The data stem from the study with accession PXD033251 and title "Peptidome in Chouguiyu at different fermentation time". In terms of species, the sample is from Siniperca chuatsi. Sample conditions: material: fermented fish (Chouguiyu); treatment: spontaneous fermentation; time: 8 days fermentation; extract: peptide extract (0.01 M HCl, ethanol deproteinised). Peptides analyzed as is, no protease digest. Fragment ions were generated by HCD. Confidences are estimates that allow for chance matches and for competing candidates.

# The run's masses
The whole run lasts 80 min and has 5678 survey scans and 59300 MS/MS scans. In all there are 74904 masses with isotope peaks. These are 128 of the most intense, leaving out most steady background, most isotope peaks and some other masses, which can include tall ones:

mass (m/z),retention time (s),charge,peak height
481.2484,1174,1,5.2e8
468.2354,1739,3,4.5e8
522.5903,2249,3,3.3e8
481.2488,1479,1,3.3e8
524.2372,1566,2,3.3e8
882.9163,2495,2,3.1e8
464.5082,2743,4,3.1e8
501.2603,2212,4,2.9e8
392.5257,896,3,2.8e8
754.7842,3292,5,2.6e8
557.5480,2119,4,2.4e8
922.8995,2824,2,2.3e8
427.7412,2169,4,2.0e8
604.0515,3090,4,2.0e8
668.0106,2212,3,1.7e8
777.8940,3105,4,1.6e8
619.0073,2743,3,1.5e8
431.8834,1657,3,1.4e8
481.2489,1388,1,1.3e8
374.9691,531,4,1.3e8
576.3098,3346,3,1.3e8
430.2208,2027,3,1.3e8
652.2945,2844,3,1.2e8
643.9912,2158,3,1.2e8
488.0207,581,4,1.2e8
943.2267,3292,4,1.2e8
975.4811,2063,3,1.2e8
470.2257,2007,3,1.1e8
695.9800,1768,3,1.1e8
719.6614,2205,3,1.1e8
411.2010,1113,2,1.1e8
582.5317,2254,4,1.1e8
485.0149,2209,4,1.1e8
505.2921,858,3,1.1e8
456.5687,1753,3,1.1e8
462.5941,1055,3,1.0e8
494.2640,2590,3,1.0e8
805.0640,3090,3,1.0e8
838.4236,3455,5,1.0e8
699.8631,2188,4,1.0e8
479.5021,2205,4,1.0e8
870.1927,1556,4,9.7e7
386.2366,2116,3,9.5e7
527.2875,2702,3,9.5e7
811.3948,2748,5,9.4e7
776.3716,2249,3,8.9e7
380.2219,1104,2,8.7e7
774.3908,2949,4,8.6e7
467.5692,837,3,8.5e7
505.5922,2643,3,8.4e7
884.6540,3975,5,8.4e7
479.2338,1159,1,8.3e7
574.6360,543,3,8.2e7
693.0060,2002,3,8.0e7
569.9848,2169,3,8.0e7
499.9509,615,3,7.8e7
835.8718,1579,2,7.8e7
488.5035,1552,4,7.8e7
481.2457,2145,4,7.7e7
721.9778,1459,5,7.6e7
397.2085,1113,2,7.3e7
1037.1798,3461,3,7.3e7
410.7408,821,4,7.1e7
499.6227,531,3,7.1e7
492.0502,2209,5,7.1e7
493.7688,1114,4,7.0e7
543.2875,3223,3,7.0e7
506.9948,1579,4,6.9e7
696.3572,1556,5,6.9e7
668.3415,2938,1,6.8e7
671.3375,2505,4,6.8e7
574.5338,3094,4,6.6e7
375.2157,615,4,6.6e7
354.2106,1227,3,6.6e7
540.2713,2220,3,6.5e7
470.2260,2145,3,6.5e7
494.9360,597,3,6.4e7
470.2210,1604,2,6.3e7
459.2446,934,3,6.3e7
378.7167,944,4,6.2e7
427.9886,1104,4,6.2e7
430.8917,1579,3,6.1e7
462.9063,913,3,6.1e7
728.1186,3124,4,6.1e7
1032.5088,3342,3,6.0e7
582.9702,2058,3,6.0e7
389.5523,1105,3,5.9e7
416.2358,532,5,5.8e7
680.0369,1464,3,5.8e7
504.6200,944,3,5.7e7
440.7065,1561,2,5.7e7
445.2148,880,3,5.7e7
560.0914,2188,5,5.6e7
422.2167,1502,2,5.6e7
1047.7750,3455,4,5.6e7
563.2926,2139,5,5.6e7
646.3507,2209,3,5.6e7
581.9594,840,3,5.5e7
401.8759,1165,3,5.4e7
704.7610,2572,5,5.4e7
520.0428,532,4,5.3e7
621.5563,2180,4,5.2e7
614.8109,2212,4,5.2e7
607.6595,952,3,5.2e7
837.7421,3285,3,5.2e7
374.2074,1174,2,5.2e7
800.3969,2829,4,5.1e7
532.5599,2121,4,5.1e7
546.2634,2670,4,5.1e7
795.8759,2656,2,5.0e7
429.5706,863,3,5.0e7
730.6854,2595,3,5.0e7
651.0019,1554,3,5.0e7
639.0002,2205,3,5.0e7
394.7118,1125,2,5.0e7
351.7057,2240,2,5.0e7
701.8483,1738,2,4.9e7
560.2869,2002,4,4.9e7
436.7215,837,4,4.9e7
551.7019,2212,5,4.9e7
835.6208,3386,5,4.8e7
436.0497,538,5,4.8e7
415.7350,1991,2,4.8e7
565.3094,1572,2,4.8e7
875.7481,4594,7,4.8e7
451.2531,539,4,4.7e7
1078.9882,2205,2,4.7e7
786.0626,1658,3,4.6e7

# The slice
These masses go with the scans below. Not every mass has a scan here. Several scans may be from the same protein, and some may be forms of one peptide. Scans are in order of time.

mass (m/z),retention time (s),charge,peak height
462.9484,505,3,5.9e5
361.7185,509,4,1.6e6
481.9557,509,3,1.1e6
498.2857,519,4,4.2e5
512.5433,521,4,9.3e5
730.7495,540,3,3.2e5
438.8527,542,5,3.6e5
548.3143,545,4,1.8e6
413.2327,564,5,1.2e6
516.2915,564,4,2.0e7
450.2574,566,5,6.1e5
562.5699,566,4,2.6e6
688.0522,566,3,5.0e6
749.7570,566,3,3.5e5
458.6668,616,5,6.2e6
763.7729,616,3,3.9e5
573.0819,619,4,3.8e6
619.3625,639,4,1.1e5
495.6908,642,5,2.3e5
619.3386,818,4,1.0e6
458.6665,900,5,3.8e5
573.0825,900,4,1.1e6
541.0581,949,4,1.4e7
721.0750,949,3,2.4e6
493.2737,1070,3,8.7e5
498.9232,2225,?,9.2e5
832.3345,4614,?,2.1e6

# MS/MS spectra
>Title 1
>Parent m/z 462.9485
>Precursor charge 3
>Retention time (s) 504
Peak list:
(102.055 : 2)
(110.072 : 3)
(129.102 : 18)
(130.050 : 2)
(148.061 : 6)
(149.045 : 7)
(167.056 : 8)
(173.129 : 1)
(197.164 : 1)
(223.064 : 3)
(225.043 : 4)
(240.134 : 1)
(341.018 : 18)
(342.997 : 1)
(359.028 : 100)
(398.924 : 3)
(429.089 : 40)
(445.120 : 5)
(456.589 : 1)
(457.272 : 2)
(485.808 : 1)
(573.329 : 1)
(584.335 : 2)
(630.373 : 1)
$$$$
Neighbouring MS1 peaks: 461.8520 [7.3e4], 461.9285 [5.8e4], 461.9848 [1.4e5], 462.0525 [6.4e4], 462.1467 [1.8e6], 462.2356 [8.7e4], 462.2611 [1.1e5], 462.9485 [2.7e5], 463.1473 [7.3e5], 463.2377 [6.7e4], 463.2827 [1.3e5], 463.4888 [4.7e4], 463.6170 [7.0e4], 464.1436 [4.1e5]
Peaks accounted for:
m/z 148.061: y1 +E
m/z 573.329: y11^2
m/z 130.050: y1-H2O
m/z 457.272: p-NH3^3
m/z 102.055: imm(E)
Top candidate: KLVKKEGGKATVE
Est. probability: 60%
From: Fast skeletal muscle myosin heavy chain isoform 3 (G0YU50, Siniperca chuatsi), if the peptide is right

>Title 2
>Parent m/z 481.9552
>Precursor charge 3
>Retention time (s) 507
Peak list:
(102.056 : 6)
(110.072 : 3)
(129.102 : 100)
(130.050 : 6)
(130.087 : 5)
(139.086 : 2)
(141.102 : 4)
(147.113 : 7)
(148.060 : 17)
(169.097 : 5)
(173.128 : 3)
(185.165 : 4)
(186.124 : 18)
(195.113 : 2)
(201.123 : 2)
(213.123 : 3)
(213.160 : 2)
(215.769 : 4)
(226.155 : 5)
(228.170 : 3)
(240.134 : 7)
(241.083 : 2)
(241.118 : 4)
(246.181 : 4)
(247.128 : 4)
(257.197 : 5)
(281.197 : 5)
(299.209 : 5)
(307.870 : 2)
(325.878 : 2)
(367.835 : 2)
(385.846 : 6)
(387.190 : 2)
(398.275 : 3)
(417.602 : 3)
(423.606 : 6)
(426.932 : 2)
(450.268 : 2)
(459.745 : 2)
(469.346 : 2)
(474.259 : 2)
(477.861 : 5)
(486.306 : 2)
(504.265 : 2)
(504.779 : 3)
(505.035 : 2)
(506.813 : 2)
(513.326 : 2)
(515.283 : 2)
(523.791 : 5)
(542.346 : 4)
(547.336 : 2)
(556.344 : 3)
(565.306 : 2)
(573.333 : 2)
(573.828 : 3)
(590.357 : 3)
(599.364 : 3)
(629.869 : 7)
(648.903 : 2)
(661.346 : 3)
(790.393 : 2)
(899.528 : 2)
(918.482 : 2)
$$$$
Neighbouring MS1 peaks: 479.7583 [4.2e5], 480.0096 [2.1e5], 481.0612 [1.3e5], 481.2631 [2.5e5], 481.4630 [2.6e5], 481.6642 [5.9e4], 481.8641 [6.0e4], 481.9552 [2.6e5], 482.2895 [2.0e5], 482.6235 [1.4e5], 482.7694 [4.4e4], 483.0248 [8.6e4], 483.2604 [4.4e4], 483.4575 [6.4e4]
Peaks accounted for:
m/z 148.060: y1 +E
m/z 247.128: y2 +V
m/z 661.346: y7
m/z 790.393: y8 +E
m/z 918.482: y9 +K
m/z 459.745: y9^2
m/z 523.791: y10^2 +K
m/z 573.333: y11^2 +V
m/z 629.869: y12^2 +L
m/z 186.124: b2 +GK
m/z 299.209: b3 +L
m/z 398.275: b4 +V
m/z 513.326: b10^2
m/z 599.364: b12^2 +AT
m/z 648.903: b13^2 +V
m/z 130.050: y1-H2O
m/z 387.190: y8-NH3^2
m/z 515.283: y10-NH3^2
m/z 169.097: b2-NH3
m/z 281.197: b3-H2O
m/z 141.102: b3-H2O^2
m/z 590.357: b12-H2O^2
m/z 469.346: internal KLVK
m/z 102.056: imm(E)
Top candidate: GKLVKKEGGKATVE
Est. probability: 99%
From: Fast skeletal muscle myosin heavy chain isoform 3 (G0YU50, Siniperca chuatsi)

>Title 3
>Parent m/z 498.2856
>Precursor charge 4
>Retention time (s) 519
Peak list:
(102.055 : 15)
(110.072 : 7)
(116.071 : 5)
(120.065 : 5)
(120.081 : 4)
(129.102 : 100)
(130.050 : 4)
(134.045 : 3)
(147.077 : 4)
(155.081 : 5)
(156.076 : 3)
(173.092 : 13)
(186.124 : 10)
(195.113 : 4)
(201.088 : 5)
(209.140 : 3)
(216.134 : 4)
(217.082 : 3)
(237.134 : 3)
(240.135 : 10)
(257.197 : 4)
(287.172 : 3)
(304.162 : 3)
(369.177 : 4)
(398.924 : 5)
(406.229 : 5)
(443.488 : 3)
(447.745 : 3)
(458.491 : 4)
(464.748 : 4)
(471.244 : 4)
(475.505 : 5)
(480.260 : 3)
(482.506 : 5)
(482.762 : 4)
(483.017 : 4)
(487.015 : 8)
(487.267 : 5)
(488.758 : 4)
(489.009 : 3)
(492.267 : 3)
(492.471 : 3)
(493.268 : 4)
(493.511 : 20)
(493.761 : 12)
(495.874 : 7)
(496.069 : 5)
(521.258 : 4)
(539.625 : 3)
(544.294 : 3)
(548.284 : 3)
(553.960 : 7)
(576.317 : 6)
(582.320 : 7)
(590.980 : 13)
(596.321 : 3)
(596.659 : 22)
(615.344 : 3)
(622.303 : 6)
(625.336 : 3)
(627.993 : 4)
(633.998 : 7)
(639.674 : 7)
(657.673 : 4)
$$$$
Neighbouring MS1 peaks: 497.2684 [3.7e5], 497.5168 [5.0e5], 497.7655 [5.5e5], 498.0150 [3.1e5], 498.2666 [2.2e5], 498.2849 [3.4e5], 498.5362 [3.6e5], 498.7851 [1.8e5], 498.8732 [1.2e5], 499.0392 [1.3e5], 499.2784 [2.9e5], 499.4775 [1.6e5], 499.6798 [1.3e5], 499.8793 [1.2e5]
Peaks accounted for:
m/z 120.065: y1 +T
m/z 406.229: y4 +TGK
m/z 521.258: y5 +D
m/z 622.303: y6 +T
m/z 102.055: y1-H2O
m/z 116.071: y2-NH3^2
m/z 287.172: y3-H2O
Top candidate: KLVKKEGGKATVETDTGKT
Est. probability: 60%
From: Fast skeletal muscle myosin heavy chain isoform 3 (G0YU50, Siniperca chuatsi), if the peptide is right

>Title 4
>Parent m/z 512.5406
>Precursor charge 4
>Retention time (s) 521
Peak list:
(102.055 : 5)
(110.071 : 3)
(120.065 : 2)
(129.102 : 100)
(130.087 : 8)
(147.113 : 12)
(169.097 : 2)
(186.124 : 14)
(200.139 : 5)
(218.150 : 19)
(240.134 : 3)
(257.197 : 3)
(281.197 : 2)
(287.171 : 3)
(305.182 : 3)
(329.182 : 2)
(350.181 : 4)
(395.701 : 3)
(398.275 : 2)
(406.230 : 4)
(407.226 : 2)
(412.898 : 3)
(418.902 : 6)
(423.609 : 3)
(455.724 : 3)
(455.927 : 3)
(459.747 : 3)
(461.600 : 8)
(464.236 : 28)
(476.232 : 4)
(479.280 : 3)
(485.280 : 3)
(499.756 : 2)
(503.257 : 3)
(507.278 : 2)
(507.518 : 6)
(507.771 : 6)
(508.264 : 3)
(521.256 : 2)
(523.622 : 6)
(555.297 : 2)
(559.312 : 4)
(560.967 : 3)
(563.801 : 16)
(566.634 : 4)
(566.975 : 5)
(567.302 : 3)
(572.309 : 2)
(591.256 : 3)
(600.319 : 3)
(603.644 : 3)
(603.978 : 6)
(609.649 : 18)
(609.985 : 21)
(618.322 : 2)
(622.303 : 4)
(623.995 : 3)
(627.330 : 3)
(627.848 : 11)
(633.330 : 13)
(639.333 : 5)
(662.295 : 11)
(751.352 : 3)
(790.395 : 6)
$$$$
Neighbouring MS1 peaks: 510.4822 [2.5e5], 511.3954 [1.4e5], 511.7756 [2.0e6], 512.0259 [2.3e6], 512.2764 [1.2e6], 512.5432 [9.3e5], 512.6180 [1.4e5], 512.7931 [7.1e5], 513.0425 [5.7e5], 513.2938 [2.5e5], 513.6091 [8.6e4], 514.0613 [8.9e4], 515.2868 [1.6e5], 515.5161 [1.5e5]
Against scan 2, this peptide measures about 603.29 Da heavier. The peaks in common include that scan's b2 and b4. Moved by the same mass: scan 2's y1 to 751.352 (y7 here).
Peaks accounted for:
m/z 120.065: y1 +T
m/z 305.182: y3 +GK
m/z 406.230: y4 +T
m/z 521.256: y5 +D
m/z 622.303: y6 +T
m/z 751.352: y7 +E
m/z 476.232: y9^2 +TV
m/z 186.124: b2 +GK
m/z 398.275: b4 +LV
m/z 102.055: y1-H2O
m/z 287.171: y3-H2O
m/z 169.097: b2-NH3
m/z 281.197: b3-H2O
Top candidate: GKLVKKEGGKATVETDTGKT
Est. probability: 90%
From: Fast skeletal muscle myosin heavy chain isoform 3 (G0YU50, Siniperca chuatsi)

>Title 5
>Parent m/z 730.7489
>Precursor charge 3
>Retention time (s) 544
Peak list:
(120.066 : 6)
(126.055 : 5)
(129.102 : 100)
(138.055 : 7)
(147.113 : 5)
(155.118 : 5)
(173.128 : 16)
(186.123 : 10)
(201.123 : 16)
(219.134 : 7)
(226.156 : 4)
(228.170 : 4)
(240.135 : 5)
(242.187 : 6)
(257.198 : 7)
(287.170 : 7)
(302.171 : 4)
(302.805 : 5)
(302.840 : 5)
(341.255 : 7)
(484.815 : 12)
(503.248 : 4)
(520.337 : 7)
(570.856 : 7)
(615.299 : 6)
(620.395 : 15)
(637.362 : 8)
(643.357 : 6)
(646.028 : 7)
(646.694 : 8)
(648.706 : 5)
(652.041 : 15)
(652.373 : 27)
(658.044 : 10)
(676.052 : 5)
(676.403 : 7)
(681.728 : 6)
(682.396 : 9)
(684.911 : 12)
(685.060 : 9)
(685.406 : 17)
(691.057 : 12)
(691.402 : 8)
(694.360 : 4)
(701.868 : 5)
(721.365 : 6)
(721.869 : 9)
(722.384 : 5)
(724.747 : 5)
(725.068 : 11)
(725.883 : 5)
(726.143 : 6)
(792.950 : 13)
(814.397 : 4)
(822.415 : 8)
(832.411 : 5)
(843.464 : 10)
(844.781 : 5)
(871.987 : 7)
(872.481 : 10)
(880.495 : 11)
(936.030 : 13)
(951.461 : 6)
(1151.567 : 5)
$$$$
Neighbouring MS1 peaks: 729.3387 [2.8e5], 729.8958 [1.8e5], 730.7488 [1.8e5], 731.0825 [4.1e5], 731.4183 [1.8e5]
Peaks accounted for:
m/z 120.066: y1 +T
m/z 219.134: y2 +V
m/z 721.365: y7
m/z 822.415: y8 +T
m/z 951.461: y9 +E
m/z 1151.567: y11 +TV
m/z 242.187: b2 +KL
m/z 341.255: b3 +V
m/z 484.815: b9^2
m/z 520.337: b10^2 +A
m/z 570.856: b11^2 +T
m/z 620.395: b12^2 +V
m/z 684.911: b13^2 +E
m/z 792.950: b15^2 +TD
m/z 843.464: b16^2 +T
m/z 871.987: b17^2 +G
m/z 936.030: b18^2 +K
m/z 201.123: y2-H2O
m/z 302.171: y3-H2O
m/z 676.403: b13-NH3^2
m/z 724.747: p-H2O^3
m/z 725.068: p-NH3^3
m/z 287.170: internal TGK
m/z 872.481: b17^2+i
Top candidate: KLVKKEGGKATVETDTGKTVT
Est. probability: 99%
From: Fast skeletal muscle myosin heavy chain isoform 3 (G0YU50, Siniperca chuatsi)

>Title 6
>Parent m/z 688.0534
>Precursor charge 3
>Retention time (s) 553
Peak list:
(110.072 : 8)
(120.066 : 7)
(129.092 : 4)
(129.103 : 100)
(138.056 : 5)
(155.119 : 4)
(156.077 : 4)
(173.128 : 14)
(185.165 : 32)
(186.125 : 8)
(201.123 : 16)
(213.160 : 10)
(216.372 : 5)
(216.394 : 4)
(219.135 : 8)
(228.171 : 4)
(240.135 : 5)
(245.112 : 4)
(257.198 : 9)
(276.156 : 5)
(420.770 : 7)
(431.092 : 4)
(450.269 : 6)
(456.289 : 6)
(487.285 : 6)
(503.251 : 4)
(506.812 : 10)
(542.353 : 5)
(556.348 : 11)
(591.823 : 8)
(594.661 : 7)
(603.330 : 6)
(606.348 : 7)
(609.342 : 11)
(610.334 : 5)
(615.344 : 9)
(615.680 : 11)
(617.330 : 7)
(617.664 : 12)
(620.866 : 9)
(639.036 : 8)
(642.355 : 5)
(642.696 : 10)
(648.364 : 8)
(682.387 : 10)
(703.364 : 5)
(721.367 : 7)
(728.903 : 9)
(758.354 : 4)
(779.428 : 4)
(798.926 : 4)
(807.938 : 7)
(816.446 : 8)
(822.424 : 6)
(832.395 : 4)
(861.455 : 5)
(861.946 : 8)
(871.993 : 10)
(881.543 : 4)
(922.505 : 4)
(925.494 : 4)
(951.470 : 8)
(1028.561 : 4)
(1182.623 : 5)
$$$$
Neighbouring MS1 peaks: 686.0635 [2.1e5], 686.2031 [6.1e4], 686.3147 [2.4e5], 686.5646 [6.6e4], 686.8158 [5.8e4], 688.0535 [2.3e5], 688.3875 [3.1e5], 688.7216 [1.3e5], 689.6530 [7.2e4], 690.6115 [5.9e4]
Against scan 5, this peptide measures about 128.09 Da lighter. The peaks in common include that scan's y1, y2, y7, y8 and y9. Shifted by that mass, divided by the ion's charge: scan 5's b9^2 to 420.770 (b8^2 here), b10^2 to 456.289 (b9^2 here), b11^2 to 506.812 (b10^2 here), b12^2 to 556.348 (b11^2 here), b13^2 to 620.866 (b12^2 here).
Peaks accounted for:
m/z 120.066: y1 +T
m/z 219.135: y2 +V
m/z 606.348: y6
m/z 721.367: y7 +D
m/z 822.424: y8 +T
m/z 951.470: y9 +E
m/z 861.455: y17^2
m/z 925.494: y18^2 +K
m/z 213.160: b2 +LV
m/z 420.770: b8^2
m/z 456.289: b9^2 +A
m/z 506.812: b10^2 +T
m/z 556.348: b11^2 +V
m/z 620.866: b12^2 +E
m/z 728.903: b14^2 +TD
m/z 779.428: b15^2 +T
m/z 807.938: b16^2 +G
m/z 871.993: b17^2 +K
m/z 922.505: b18^2 +T
m/z 201.123: y2-H2O
m/z 487.285: y5-H2O
m/z 703.364: y7-H2O
m/z 798.926: b16-H2O^2
m/z 185.165: a2
m/z 682.387: p-NH3^3
Top candidate: LVKKEGGKATVETDTGKTVT
Est. probability: 99%
From: Fast skeletal muscle myosin heavy chain isoform 3 (G0YU50, Siniperca chuatsi)

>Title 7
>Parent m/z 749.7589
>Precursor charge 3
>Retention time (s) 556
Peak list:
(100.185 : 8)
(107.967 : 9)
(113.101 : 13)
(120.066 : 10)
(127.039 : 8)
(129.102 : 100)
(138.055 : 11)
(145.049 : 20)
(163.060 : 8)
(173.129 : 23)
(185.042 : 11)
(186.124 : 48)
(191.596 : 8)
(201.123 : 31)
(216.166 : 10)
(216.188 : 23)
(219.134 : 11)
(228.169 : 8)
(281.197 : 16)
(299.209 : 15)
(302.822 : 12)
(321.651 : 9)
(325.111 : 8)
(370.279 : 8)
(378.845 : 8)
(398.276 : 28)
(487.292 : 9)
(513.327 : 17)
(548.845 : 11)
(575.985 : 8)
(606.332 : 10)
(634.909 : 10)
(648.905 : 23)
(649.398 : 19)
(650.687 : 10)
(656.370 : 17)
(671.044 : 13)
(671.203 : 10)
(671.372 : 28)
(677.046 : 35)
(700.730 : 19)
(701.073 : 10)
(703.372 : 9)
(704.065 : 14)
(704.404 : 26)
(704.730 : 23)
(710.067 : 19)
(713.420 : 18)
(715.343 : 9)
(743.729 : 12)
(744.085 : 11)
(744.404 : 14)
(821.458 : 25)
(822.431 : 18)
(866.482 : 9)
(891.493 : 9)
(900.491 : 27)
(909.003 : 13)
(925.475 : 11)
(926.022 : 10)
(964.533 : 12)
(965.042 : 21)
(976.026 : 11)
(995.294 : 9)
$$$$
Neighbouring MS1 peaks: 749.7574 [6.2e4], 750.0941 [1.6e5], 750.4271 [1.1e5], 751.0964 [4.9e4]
Against scan 5, this peptide measures about 57.03 Da heavier. The peaks in common include scan 5's y1, y2 and y8. Moved by the same mass, divided by the ion's charge: that scan's b2 to 299.209 (b3 here), b3 to 398.276 (b4 here), b9^2 to 513.327 (b10^2 here), b10^2 to 548.845 (b11^2 here), b12^2 to 648.905 (b13^2 here).
Peaks accounted for:
m/z 120.066: y1 +T
m/z 219.134: y2 +V
m/z 822.431: y8
m/z 186.124: b2 +GK
m/z 299.209: b3 +L
m/z 398.276: b4 +V
m/z 513.327: b10^2
m/z 548.845: b11^2 +A
m/z 648.905: b13^2 +TV
m/z 713.420: b14^2 +E
m/z 821.458: b16^2 +TD
m/z 900.491: b18^2 +TG
m/z 964.533: b19^2 +K
m/z 201.123: y2-H2O
m/z 487.292: y5-H2O
m/z 703.372: y7-H2O
m/z 281.197: b3-H2O
m/z 891.493: b18-H2O^2
m/z 370.279: a4
m/z 744.085: p-NH3^3
m/z 965.042: b19^2+i
Top candidate: GKLVKKEGGKATVETDTGKTVT
Est. probability: 99%
From: Fast skeletal muscle myosin heavy chain isoform 3 (G0YU50, Siniperca chuatsi)

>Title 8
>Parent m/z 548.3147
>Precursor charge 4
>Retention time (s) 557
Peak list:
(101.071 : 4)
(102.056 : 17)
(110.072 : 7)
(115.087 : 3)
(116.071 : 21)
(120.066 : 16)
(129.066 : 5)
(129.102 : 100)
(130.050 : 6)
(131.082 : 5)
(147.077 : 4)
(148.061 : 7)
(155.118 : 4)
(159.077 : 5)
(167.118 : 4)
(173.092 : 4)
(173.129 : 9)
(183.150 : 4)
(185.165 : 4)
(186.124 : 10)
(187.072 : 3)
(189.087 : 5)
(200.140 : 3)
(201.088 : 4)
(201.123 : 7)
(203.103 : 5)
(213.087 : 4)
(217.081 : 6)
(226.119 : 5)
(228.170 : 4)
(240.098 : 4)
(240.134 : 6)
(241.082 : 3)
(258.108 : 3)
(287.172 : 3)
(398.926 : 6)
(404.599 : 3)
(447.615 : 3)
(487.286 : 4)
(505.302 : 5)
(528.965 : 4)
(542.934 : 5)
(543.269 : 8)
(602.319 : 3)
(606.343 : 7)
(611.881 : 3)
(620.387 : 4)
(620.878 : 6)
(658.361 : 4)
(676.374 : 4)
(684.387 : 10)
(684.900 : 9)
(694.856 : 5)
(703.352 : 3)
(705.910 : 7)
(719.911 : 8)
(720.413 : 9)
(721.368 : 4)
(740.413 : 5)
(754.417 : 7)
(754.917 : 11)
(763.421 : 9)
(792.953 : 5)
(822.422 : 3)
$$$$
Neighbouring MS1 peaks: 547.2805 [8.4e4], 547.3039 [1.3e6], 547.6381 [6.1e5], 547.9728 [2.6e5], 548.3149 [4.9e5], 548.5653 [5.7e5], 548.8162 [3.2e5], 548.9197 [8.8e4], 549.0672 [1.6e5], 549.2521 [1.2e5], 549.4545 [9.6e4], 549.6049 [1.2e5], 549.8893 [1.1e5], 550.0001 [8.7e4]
Same neutral mass as scan 5, at another charge and at about the same time. Shared peaks include scan 5's b12^2, b15^2, y1, y7 and y8.
Peaks accounted for:
m/z 120.066: y1 +T
m/z 505.302: y5
m/z 606.343: y6 +T
m/z 721.368: y7 +D
m/z 822.422: y8 +T
m/z 620.387: b12^2
m/z 792.953: b15^2 +ETD
m/z 528.965: b15^3
m/z 102.056: y1-H2O
m/z 201.123: y2-H2O
m/z 487.286: y5-H2O
m/z 703.352: y7-H2O
m/z 611.881: b12-NH3^2
Top candidate: KLVKKEGGKATVETDTGKTVT
Est. probability: 90%
From: Fast skeletal muscle myosin heavy chain isoform 3 (G0YU50, Siniperca chuatsi)

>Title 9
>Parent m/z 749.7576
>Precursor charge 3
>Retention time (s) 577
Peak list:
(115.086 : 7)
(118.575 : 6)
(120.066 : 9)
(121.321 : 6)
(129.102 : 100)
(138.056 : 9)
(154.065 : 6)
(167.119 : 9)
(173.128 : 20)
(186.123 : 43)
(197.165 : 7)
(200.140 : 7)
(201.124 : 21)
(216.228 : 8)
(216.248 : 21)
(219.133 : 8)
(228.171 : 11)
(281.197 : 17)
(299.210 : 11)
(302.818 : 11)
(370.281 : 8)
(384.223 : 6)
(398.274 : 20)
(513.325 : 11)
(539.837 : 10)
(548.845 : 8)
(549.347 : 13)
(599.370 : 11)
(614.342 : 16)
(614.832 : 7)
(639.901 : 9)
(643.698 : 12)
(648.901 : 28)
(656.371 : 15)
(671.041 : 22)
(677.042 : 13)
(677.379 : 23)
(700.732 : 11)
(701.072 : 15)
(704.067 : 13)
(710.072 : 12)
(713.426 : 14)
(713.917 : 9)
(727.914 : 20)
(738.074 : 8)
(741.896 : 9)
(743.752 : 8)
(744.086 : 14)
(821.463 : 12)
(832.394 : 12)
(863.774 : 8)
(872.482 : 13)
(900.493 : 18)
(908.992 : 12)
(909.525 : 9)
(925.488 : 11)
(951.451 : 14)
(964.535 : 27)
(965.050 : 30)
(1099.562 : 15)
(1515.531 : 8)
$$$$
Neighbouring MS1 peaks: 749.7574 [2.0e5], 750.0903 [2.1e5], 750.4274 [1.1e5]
The same precursor as scan 7 and at about the same time. Shared peaks include scan 7's b11^2, b13^2, b14^2, b16^2, b18^2, b19^2, y1 and y2.
Peaks accounted for:
m/z 120.066: y1 +T
m/z 219.133: y2 +V
m/z 951.451: y9
m/z 925.488: y18^2
m/z 186.123: b2 +GK
m/z 299.210: b3 +L
m/z 398.274: b4 +V
m/z 513.325: b10^2
m/z 548.845: b11^2 +A
m/z 599.370: b12^2 +T
m/z 648.901: b13^2 +V
m/z 713.426: b14^2 +E
m/z 821.463: b16^2 +TD
m/z 900.493: b18^2 +TG
m/z 964.535: b19^2 +K
m/z 201.124: y2-H2O
m/z 281.197: b3-H2O
m/z 539.837: b11-H2O^2
m/z 639.901: b13-H2O^2
m/z 370.281: a4
m/z 743.752: p-H2O^3
m/z 744.086: p-NH3^3
Top candidate: GKLVKKEGGKATVETDTGKTVT
Est. probability: 99%
From: Fast skeletal muscle myosin heavy chain isoform 3 (G0YU50, Siniperca chuatsi)

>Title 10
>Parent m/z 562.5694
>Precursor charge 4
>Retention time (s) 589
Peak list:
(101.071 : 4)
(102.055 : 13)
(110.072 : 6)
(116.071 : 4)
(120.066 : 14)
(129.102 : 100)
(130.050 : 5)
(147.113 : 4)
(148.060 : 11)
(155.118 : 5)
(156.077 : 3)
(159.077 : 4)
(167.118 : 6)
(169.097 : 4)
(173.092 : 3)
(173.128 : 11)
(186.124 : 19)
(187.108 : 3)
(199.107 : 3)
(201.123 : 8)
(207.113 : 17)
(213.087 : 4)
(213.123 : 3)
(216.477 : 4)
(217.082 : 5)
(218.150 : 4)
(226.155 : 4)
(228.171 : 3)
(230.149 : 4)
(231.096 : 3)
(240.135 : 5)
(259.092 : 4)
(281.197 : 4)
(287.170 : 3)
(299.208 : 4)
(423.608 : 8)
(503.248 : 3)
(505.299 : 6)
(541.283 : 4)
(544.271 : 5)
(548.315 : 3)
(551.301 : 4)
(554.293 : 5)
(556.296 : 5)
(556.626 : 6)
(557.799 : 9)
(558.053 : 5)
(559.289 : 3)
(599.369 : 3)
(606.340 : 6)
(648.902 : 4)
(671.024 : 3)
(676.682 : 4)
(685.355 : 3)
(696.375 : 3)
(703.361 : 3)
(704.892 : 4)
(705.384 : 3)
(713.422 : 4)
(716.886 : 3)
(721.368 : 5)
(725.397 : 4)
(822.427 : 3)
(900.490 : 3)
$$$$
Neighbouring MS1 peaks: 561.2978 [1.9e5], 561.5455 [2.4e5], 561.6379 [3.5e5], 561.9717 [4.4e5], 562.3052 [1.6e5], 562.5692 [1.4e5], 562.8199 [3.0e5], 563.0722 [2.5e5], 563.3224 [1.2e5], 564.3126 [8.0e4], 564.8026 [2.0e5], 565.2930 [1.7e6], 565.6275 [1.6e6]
The same neutral mass as scan 9, at another charge and at about the same time. Shared peaks include that scan's b2, b3, b12^2, b13^2, b14^2, b18^2 and y1.
Peaks accounted for:
m/z 120.066: y1 +T
m/z 505.299: y5
m/z 606.340: y6 +T
m/z 721.368: y7 +D
m/z 822.427: y8 +T
m/z 548.315: y21^4
m/z 186.124: b2 +GK
m/z 299.208: b3 +L
m/z 599.369: b12^2
m/z 648.902: b13^2 +V
m/z 713.422: b14^2 +E
m/z 900.490: b18^2
m/z 102.055: y1-H2O
m/z 201.123: y2-H2O
m/z 703.361: y7-H2O
m/z 169.097: b2-NH3
m/z 281.197: b3-H2O
m/z 287.170: internal TGK
Top candidate: GKLVKKEGGKATVETDTGKTVT
Est. probability: 90%
From: Fast skeletal muscle myosin heavy chain isoform 3 (G0YU50, Siniperca chuatsi)

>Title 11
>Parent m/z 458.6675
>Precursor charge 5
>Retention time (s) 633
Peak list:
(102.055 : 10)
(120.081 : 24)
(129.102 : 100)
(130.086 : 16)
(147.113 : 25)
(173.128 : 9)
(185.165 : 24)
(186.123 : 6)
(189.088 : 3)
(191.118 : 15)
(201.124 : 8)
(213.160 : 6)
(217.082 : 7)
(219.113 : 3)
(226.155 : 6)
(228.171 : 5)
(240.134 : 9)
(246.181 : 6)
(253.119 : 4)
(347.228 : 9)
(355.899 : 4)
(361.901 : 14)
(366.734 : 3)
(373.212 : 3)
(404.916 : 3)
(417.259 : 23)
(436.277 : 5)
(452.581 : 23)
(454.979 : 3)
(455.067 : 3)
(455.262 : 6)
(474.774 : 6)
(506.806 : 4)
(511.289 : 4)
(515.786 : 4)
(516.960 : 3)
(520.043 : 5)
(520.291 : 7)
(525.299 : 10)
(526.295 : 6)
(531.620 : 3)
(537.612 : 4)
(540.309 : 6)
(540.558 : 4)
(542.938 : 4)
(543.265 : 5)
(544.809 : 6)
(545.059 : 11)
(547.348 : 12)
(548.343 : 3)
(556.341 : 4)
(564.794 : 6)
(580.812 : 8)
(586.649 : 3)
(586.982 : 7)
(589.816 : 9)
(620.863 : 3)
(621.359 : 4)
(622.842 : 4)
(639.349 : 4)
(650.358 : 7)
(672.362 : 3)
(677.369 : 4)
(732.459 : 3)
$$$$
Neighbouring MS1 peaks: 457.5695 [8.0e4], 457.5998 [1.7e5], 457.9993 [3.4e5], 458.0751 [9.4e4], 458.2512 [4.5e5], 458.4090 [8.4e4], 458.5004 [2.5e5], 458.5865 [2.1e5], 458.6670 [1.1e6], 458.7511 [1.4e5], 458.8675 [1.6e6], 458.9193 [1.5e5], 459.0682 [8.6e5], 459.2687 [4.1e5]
Relative to scan 6, the neutral mass is about 227.16 Da heavier. Shared peaks include that scan's b2, b10^2, b11^2 and b12^2. Shifted by that mass: that scan's y1 to 347.228 (y3 here).
Peaks accounted for:
m/z 147.113: y1 +K
m/z 246.181: y2 +V
m/z 347.228: y3 +T
m/z 547.348: y5 +TV
m/z 732.459: y7 +GK
m/z 366.734: y7^2
m/z 417.259: y8^2 +T
m/z 474.774: y9^2 +D
m/z 525.299: y10^2 +T
m/z 589.816: y11^2 +E
m/z 639.349: y12^2 +V
m/z 650.358: y19^3
m/z 213.160: b2 +LV
m/z 506.806: b10^2
m/z 556.341: b11^2 +V
m/z 620.863: b12^2 +E
m/z 129.102: y1-H2O
m/z 130.086: y1-NH3
m/z 228.171: y2-H2O
m/z 580.812: y11-H2O^2
m/z 185.165: a2
m/z 455.067: p-H2O^5
m/z 455.262: p-NH3^5
m/z 102.055: imm(E)
m/z 621.359: b12^2+i
Top candidate: LVKKEGGKATVETDTGKTVTVK
Est. probability: 99%
From: Fast skeletal muscle myosin heavy chain isoform 3 (G0YU50, Siniperca chuatsi)

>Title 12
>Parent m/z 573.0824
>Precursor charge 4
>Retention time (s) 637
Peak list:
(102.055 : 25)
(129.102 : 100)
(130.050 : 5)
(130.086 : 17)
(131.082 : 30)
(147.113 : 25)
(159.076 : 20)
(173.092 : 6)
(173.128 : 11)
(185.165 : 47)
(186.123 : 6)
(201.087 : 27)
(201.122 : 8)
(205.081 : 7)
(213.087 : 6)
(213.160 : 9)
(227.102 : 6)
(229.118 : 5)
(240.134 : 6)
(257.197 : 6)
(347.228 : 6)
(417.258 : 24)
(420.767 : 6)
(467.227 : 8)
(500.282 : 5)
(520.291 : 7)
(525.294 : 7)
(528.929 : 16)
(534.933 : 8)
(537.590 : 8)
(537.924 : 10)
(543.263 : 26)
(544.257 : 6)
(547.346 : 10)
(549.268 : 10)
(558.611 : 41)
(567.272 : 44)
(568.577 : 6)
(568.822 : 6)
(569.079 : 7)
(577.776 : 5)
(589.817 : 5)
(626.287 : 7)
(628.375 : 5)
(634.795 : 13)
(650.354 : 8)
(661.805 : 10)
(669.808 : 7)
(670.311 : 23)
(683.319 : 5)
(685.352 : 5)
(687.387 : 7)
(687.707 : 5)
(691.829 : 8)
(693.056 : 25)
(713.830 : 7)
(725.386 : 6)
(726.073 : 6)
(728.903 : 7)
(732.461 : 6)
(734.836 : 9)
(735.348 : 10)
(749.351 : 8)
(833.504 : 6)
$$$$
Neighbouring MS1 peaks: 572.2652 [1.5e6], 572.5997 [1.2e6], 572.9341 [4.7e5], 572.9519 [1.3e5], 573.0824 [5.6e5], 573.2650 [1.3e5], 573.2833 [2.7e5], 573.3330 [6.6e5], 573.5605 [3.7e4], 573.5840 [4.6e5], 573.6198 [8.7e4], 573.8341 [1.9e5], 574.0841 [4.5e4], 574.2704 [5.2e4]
Same neutral mass as scan 11, in a different charge state and at about the same time. Shared peaks include that scan's y1, y3, y5, y7, y8^2, y10^2, y11^2 and y19^3.
Peaks accounted for:
m/z 147.113: y1 +K
m/z 347.228: y3 +TV
m/z 547.346: y5 +TV
m/z 732.461: y7 +GK
m/z 833.504: y8 +T
m/z 417.258: y8^2
m/z 525.294: y10^2 +TD
m/z 589.817: y11^2 +E
m/z 725.386: y14^2 +ATV
m/z 650.354: y19^3
m/z 693.056: y20^3 +K
m/z 726.073: y21^3 +V
m/z 213.160: b2 +LV
m/z 420.767: b8^2
m/z 728.903: b14^2
m/z 129.102: y1-H2O
m/z 130.086: y1-NH3
m/z 185.165: a2
m/z 568.577: p-H2O^4
m/z 568.822: p-NH3^4
m/z 102.055: imm(E)
Top candidate: LVKKEGGKATVETDTGKTVTVK
Est. probability: 99%
From: Fast skeletal muscle myosin heavy chain isoform 3 (G0YU50, Siniperca chuatsi)

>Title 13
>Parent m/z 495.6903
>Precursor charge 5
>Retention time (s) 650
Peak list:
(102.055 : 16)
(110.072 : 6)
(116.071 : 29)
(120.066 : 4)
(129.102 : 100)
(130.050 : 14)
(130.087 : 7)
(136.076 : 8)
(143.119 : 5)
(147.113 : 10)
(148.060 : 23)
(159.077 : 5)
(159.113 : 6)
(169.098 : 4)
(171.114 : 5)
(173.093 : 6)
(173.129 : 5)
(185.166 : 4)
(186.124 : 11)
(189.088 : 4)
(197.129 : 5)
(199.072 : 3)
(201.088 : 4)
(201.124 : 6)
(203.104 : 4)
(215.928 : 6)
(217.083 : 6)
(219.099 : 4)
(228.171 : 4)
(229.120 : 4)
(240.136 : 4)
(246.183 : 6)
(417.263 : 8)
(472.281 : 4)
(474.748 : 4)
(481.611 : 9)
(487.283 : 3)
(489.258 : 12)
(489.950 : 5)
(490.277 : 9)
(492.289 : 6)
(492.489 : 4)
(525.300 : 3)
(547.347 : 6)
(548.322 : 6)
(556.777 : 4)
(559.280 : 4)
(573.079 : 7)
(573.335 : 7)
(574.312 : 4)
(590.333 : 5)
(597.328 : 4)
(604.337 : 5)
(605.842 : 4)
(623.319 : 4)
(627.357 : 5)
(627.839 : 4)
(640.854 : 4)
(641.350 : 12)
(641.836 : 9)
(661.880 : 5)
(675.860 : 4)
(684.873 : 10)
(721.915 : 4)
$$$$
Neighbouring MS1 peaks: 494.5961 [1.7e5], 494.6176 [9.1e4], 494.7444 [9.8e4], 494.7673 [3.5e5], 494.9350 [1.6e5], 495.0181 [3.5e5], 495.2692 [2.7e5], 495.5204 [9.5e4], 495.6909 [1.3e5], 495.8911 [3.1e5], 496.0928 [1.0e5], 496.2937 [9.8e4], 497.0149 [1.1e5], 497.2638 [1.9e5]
Compared with scan 11, the neutral mass is about 185.11 Da heavier. Shared peaks include that scan's y1, y2, y5, y8^2 and y10^2.
Peaks accounted for:
m/z 147.113: y1 +K
m/z 246.183: y2 +V
m/z 547.347: y5 +TVT
m/z 417.263: y8^2 +TGK
m/z 525.300: y10^2 +TD
m/z 186.124: b2 +GK
m/z 129.102: y1-H2O
m/z 130.087: y1-NH3
m/z 228.171: y2-H2O
m/z 169.098: b2-NH3
m/z 492.289: p-NH3^5
m/z 102.055: imm(E)
m/z 492.489: p-NH3^5+i
Top candidate: GKLVKKEGGKATVETDTGKTVTVK
Est. probability: 90%
From: Fast skeletal muscle myosin heavy chain isoform 3 (G0YU50, Siniperca chuatsi)

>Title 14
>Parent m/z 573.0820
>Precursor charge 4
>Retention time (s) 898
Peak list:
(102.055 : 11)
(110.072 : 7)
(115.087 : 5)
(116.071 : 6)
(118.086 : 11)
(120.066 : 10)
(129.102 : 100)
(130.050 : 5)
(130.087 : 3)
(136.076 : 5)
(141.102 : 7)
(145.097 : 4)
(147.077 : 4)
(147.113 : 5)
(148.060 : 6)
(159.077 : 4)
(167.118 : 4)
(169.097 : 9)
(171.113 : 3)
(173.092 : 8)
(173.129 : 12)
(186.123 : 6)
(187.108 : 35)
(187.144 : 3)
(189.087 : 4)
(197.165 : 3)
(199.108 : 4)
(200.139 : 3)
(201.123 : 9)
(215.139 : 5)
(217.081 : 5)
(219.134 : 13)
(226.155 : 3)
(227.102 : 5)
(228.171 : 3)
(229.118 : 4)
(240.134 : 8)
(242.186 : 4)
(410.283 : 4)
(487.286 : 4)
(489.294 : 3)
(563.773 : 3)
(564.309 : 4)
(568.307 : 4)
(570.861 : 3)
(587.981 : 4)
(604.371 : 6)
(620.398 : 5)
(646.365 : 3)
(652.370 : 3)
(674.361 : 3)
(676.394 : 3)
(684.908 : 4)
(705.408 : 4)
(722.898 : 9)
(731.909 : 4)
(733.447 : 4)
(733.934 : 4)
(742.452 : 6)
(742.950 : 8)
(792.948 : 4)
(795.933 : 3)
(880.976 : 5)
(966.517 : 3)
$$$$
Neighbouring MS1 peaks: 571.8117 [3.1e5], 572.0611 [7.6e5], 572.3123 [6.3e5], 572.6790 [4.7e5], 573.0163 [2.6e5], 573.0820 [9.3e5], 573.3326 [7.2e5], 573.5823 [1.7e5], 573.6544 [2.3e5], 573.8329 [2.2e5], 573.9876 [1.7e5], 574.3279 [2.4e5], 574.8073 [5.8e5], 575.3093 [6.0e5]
Against scan 8, the neutral mass is about 99.07 Da heavier. The peaks in common include scan 8's b12^2 and b15^2. Shifted by that mass: that scan's y1 to 219.134 (y2 here), y5 to 604.371 (y6 here), y6 to 705.408 (y7 here).
Peaks accounted for:
m/z 118.086: y1 +V
m/z 219.134: y2 +T
m/z 604.371: y6
m/z 705.408: y7 +T
m/z 242.186: b2 +KL
m/z 570.861: b11^2
m/z 620.398: b12^2 +V
m/z 684.908: b13^2 +E
m/z 792.948: b15^2 +TD
m/z 201.123: y2-H2O
m/z 966.517: y19-NH3^2
m/z 676.394: b13-NH3^2
m/z 102.055: imm(E)
Top candidate: KLVKKEGGKATVETDTGKTVTV
Est. probability: 90%
From: Fast skeletal muscle myosin heavy chain isoform 3 (G0YU50, Siniperca chuatsi)

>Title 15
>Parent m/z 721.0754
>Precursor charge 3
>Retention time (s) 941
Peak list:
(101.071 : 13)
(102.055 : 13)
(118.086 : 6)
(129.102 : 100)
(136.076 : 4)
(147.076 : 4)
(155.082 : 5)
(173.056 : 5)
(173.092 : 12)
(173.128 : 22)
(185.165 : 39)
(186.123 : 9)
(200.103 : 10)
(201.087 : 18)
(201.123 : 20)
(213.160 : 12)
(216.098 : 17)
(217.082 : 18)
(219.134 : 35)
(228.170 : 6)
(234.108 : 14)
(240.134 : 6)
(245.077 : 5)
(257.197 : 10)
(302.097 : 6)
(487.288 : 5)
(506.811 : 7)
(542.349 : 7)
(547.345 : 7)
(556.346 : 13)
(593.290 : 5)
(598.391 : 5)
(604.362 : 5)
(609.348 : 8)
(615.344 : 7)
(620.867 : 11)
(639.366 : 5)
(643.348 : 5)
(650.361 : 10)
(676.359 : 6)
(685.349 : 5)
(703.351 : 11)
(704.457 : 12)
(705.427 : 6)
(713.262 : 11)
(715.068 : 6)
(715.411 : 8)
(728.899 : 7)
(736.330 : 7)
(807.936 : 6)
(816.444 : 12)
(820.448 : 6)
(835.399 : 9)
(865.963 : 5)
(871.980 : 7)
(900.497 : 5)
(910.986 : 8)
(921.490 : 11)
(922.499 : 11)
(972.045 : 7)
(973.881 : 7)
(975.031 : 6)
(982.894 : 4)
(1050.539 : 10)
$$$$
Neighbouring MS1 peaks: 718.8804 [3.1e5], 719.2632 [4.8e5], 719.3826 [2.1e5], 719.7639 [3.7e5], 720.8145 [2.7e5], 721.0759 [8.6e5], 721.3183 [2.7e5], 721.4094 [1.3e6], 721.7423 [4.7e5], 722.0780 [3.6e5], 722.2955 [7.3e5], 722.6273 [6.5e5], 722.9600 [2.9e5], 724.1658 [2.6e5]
Against scan 6, the neutral mass is about 99.07 Da heavier. Shared peaks include scan 6's b2, b10^2, b11^2, b12^2, b14^2, b16^2 and b17^2. Shifted by that mass, divided by the ion's charge: scan 6's b18^2 to 972.045 (b19^2 here), y1 to 219.134 (y2 here), y7 to 820.448 (y8 here), y8 to 921.490 (y9 here), y9 to 1050.539 (y10 here).
Peaks accounted for:
m/z 118.086: y1 +V
m/z 219.134: y2 +T
m/z 547.345: y5 +KTV
m/z 604.362: y6 +G
m/z 820.448: y8 +DT
m/z 921.490: y9 +T
m/z 1050.539: y10 +E
m/z 910.986: y18^2
m/z 975.031: y19^2 +K
m/z 650.361: y19^3
m/z 213.160: b2 +LV
m/z 598.391: b5 +KKE
m/z 506.811: b10^2
m/z 556.346: b11^2 +V
m/z 620.867: b12^2 +E
m/z 728.899: b14^2 +TD
m/z 807.936: b16^2 +TG
m/z 871.980: b17^2 +K
m/z 972.045: b19^2 +TV
m/z 201.123: y2-H2O
m/z 185.165: a2
m/z 715.068: p-H2O^3
m/z 102.055: imm(E)
m/z 922.499: y9+i
Top candidate: LVKKEGGKATVETDTGKTVTV
Est. probability: 99%
From: Fast skeletal muscle myosin heavy chain isoform 3 (G0YU50, Siniperca chuatsi)

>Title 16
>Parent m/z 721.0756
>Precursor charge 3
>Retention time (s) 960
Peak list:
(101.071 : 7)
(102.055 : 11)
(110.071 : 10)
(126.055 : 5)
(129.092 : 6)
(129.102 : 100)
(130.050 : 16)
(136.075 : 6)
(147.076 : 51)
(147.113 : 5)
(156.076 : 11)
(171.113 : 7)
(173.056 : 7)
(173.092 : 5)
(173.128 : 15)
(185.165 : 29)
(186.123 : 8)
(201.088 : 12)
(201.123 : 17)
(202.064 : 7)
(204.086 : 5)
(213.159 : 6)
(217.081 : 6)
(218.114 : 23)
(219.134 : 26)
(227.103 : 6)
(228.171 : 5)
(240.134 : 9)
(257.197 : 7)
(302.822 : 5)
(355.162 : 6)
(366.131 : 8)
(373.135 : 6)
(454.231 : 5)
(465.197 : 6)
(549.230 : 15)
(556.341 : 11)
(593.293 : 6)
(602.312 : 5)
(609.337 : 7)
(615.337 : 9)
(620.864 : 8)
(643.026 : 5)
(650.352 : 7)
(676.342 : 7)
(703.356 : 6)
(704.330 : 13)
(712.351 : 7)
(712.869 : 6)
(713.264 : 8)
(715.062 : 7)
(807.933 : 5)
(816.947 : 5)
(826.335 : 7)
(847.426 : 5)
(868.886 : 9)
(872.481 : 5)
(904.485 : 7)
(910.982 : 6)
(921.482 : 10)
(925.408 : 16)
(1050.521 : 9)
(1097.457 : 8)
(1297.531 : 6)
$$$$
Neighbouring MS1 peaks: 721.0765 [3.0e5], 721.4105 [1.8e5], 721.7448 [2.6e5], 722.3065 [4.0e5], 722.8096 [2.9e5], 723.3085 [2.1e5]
The same precursor as scan 15 and at about the same time. Recurring here: scan 15's b11^2, b12^2, b16^2, y2, y9, y10, y18^2 and y19^3.
Peaks accounted for:
m/z 219.134: y2 +TV
m/z 921.482: y9
m/z 1050.521: y10 +E
m/z 910.982: y18^2
m/z 650.352: y19^3 +K
m/z 213.159: b2 +LV
m/z 556.341: b11^2
m/z 620.864: b12^2 +E
m/z 807.933: b16^2
m/z 201.123: y2-H2O
m/z 185.165: a2
m/z 715.062: p-H2O^3
m/z 102.055: imm(E)
Top candidate: LVKKEGGKATVETDTGKTVTV
Est. probability: 90%
From: Fast skeletal muscle myosin heavy chain isoform 3 (G0YU50, Siniperca chuatsi)

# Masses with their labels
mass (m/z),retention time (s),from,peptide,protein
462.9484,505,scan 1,KLVKKEGGKATVE (uncertain),"Fast skeletal muscle myosin heavy chain isoform 3 (G0YU50), if the peptide is right"
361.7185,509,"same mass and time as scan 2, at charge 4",GKLVKKEGGKATVE,Fast skeletal muscle myosin heavy chain isoform 3 (G0YU50)
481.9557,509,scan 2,GKLVKKEGGKATVE,Fast skeletal muscle myosin heavy chain isoform 3 (G0YU50)
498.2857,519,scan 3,KLVKKEGGKATVETDTGKT (uncertain),"Fast skeletal muscle myosin heavy chain isoform 3 (G0YU50), if the peptide is right"
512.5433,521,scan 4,GKLVKKEGGKATVETDTGKT,Fast skeletal muscle myosin heavy chain isoform 3 (G0YU50)
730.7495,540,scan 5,KLVKKEGGKATVETDTGKTVT,Fast skeletal muscle myosin heavy chain isoform 3 (G0YU50)
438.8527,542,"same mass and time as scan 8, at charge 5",KLVKKEGGKATVETDTGKTVT,Fast skeletal muscle myosin heavy chain isoform 3 (G0YU50)
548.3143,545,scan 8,KLVKKEGGKATVETDTGKTVT,Fast skeletal muscle myosin heavy chain isoform 3 (G0YU50)
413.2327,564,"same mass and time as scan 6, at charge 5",LVKKEGGKATVETDTGKTVT,Fast skeletal muscle myosin heavy chain isoform 3 (G0YU50)
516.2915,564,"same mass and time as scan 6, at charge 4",LVKKEGGKATVETDTGKTVT,Fast skeletal muscle myosin heavy chain isoform 3 (G0YU50)
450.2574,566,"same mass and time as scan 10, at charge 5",GKLVKKEGGKATVETDTGKTVT,Fast skeletal muscle myosin heavy chain isoform 3 (G0YU50)
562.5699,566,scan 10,GKLVKKEGGKATVETDTGKTVT,Fast skeletal muscle myosin heavy chain isoform 3 (G0YU50)
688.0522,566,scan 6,LVKKEGGKATVETDTGKTVT,Fast skeletal muscle myosin heavy chain isoform 3 (G0YU50)
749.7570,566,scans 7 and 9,GKLVKKEGGKATVETDTGKTVT,Fast skeletal muscle myosin heavy chain isoform 3 (G0YU50)
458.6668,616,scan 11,LVKKEGGKATVETDTGKTVTVK,Fast skeletal muscle myosin heavy chain isoform 3 (G0YU50)
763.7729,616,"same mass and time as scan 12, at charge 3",LVKKEGGKATVETDTGKTVTVK,Fast skeletal muscle myosin heavy chain isoform 3 (G0YU50)
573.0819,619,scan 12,LVKKEGGKATVETDTGKTVTVK,Fast skeletal muscle myosin heavy chain isoform 3 (G0YU50)
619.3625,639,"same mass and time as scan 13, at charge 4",GKLVKKEGGKATVETDTGKTVTVK,Fast skeletal muscle myosin heavy chain isoform 3 (G0YU50)
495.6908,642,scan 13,GKLVKKEGGKATVETDTGKTVTVK,Fast skeletal muscle myosin heavy chain isoform 3 (G0YU50)
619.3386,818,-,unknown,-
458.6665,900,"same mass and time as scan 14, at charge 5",KLVKKEGGKATVETDTGKTVTV,Fast skeletal muscle myosin heavy chain isoform 3 (G0YU50)
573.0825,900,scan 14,KLVKKEGGKATVETDTGKTVTV,Fast skeletal muscle myosin heavy chain isoform 3 (G0YU50)
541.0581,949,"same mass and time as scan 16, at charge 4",LVKKEGGKATVETDTGKTVTV,Fast skeletal muscle myosin heavy chain isoform 3 (G0YU50)
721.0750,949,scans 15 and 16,LVKKEGGKATVETDTGKTVTV,Fast skeletal muscle myosin heavy chain isoform 3 (G0YU50)
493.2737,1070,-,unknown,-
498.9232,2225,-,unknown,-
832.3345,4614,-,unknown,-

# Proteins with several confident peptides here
- Scans 2, 4, 5, 6, 7, 8, 9, 10, 11, 12, 13, 14, 15 and 16: 9 peptides of Fast skeletal muscle myosin heavy chain isoform 3 (G0YU50, Siniperca chuatsi). These scans cover residues 50-73 of its 1937 residues. Scans 1 and 3 may belong here too.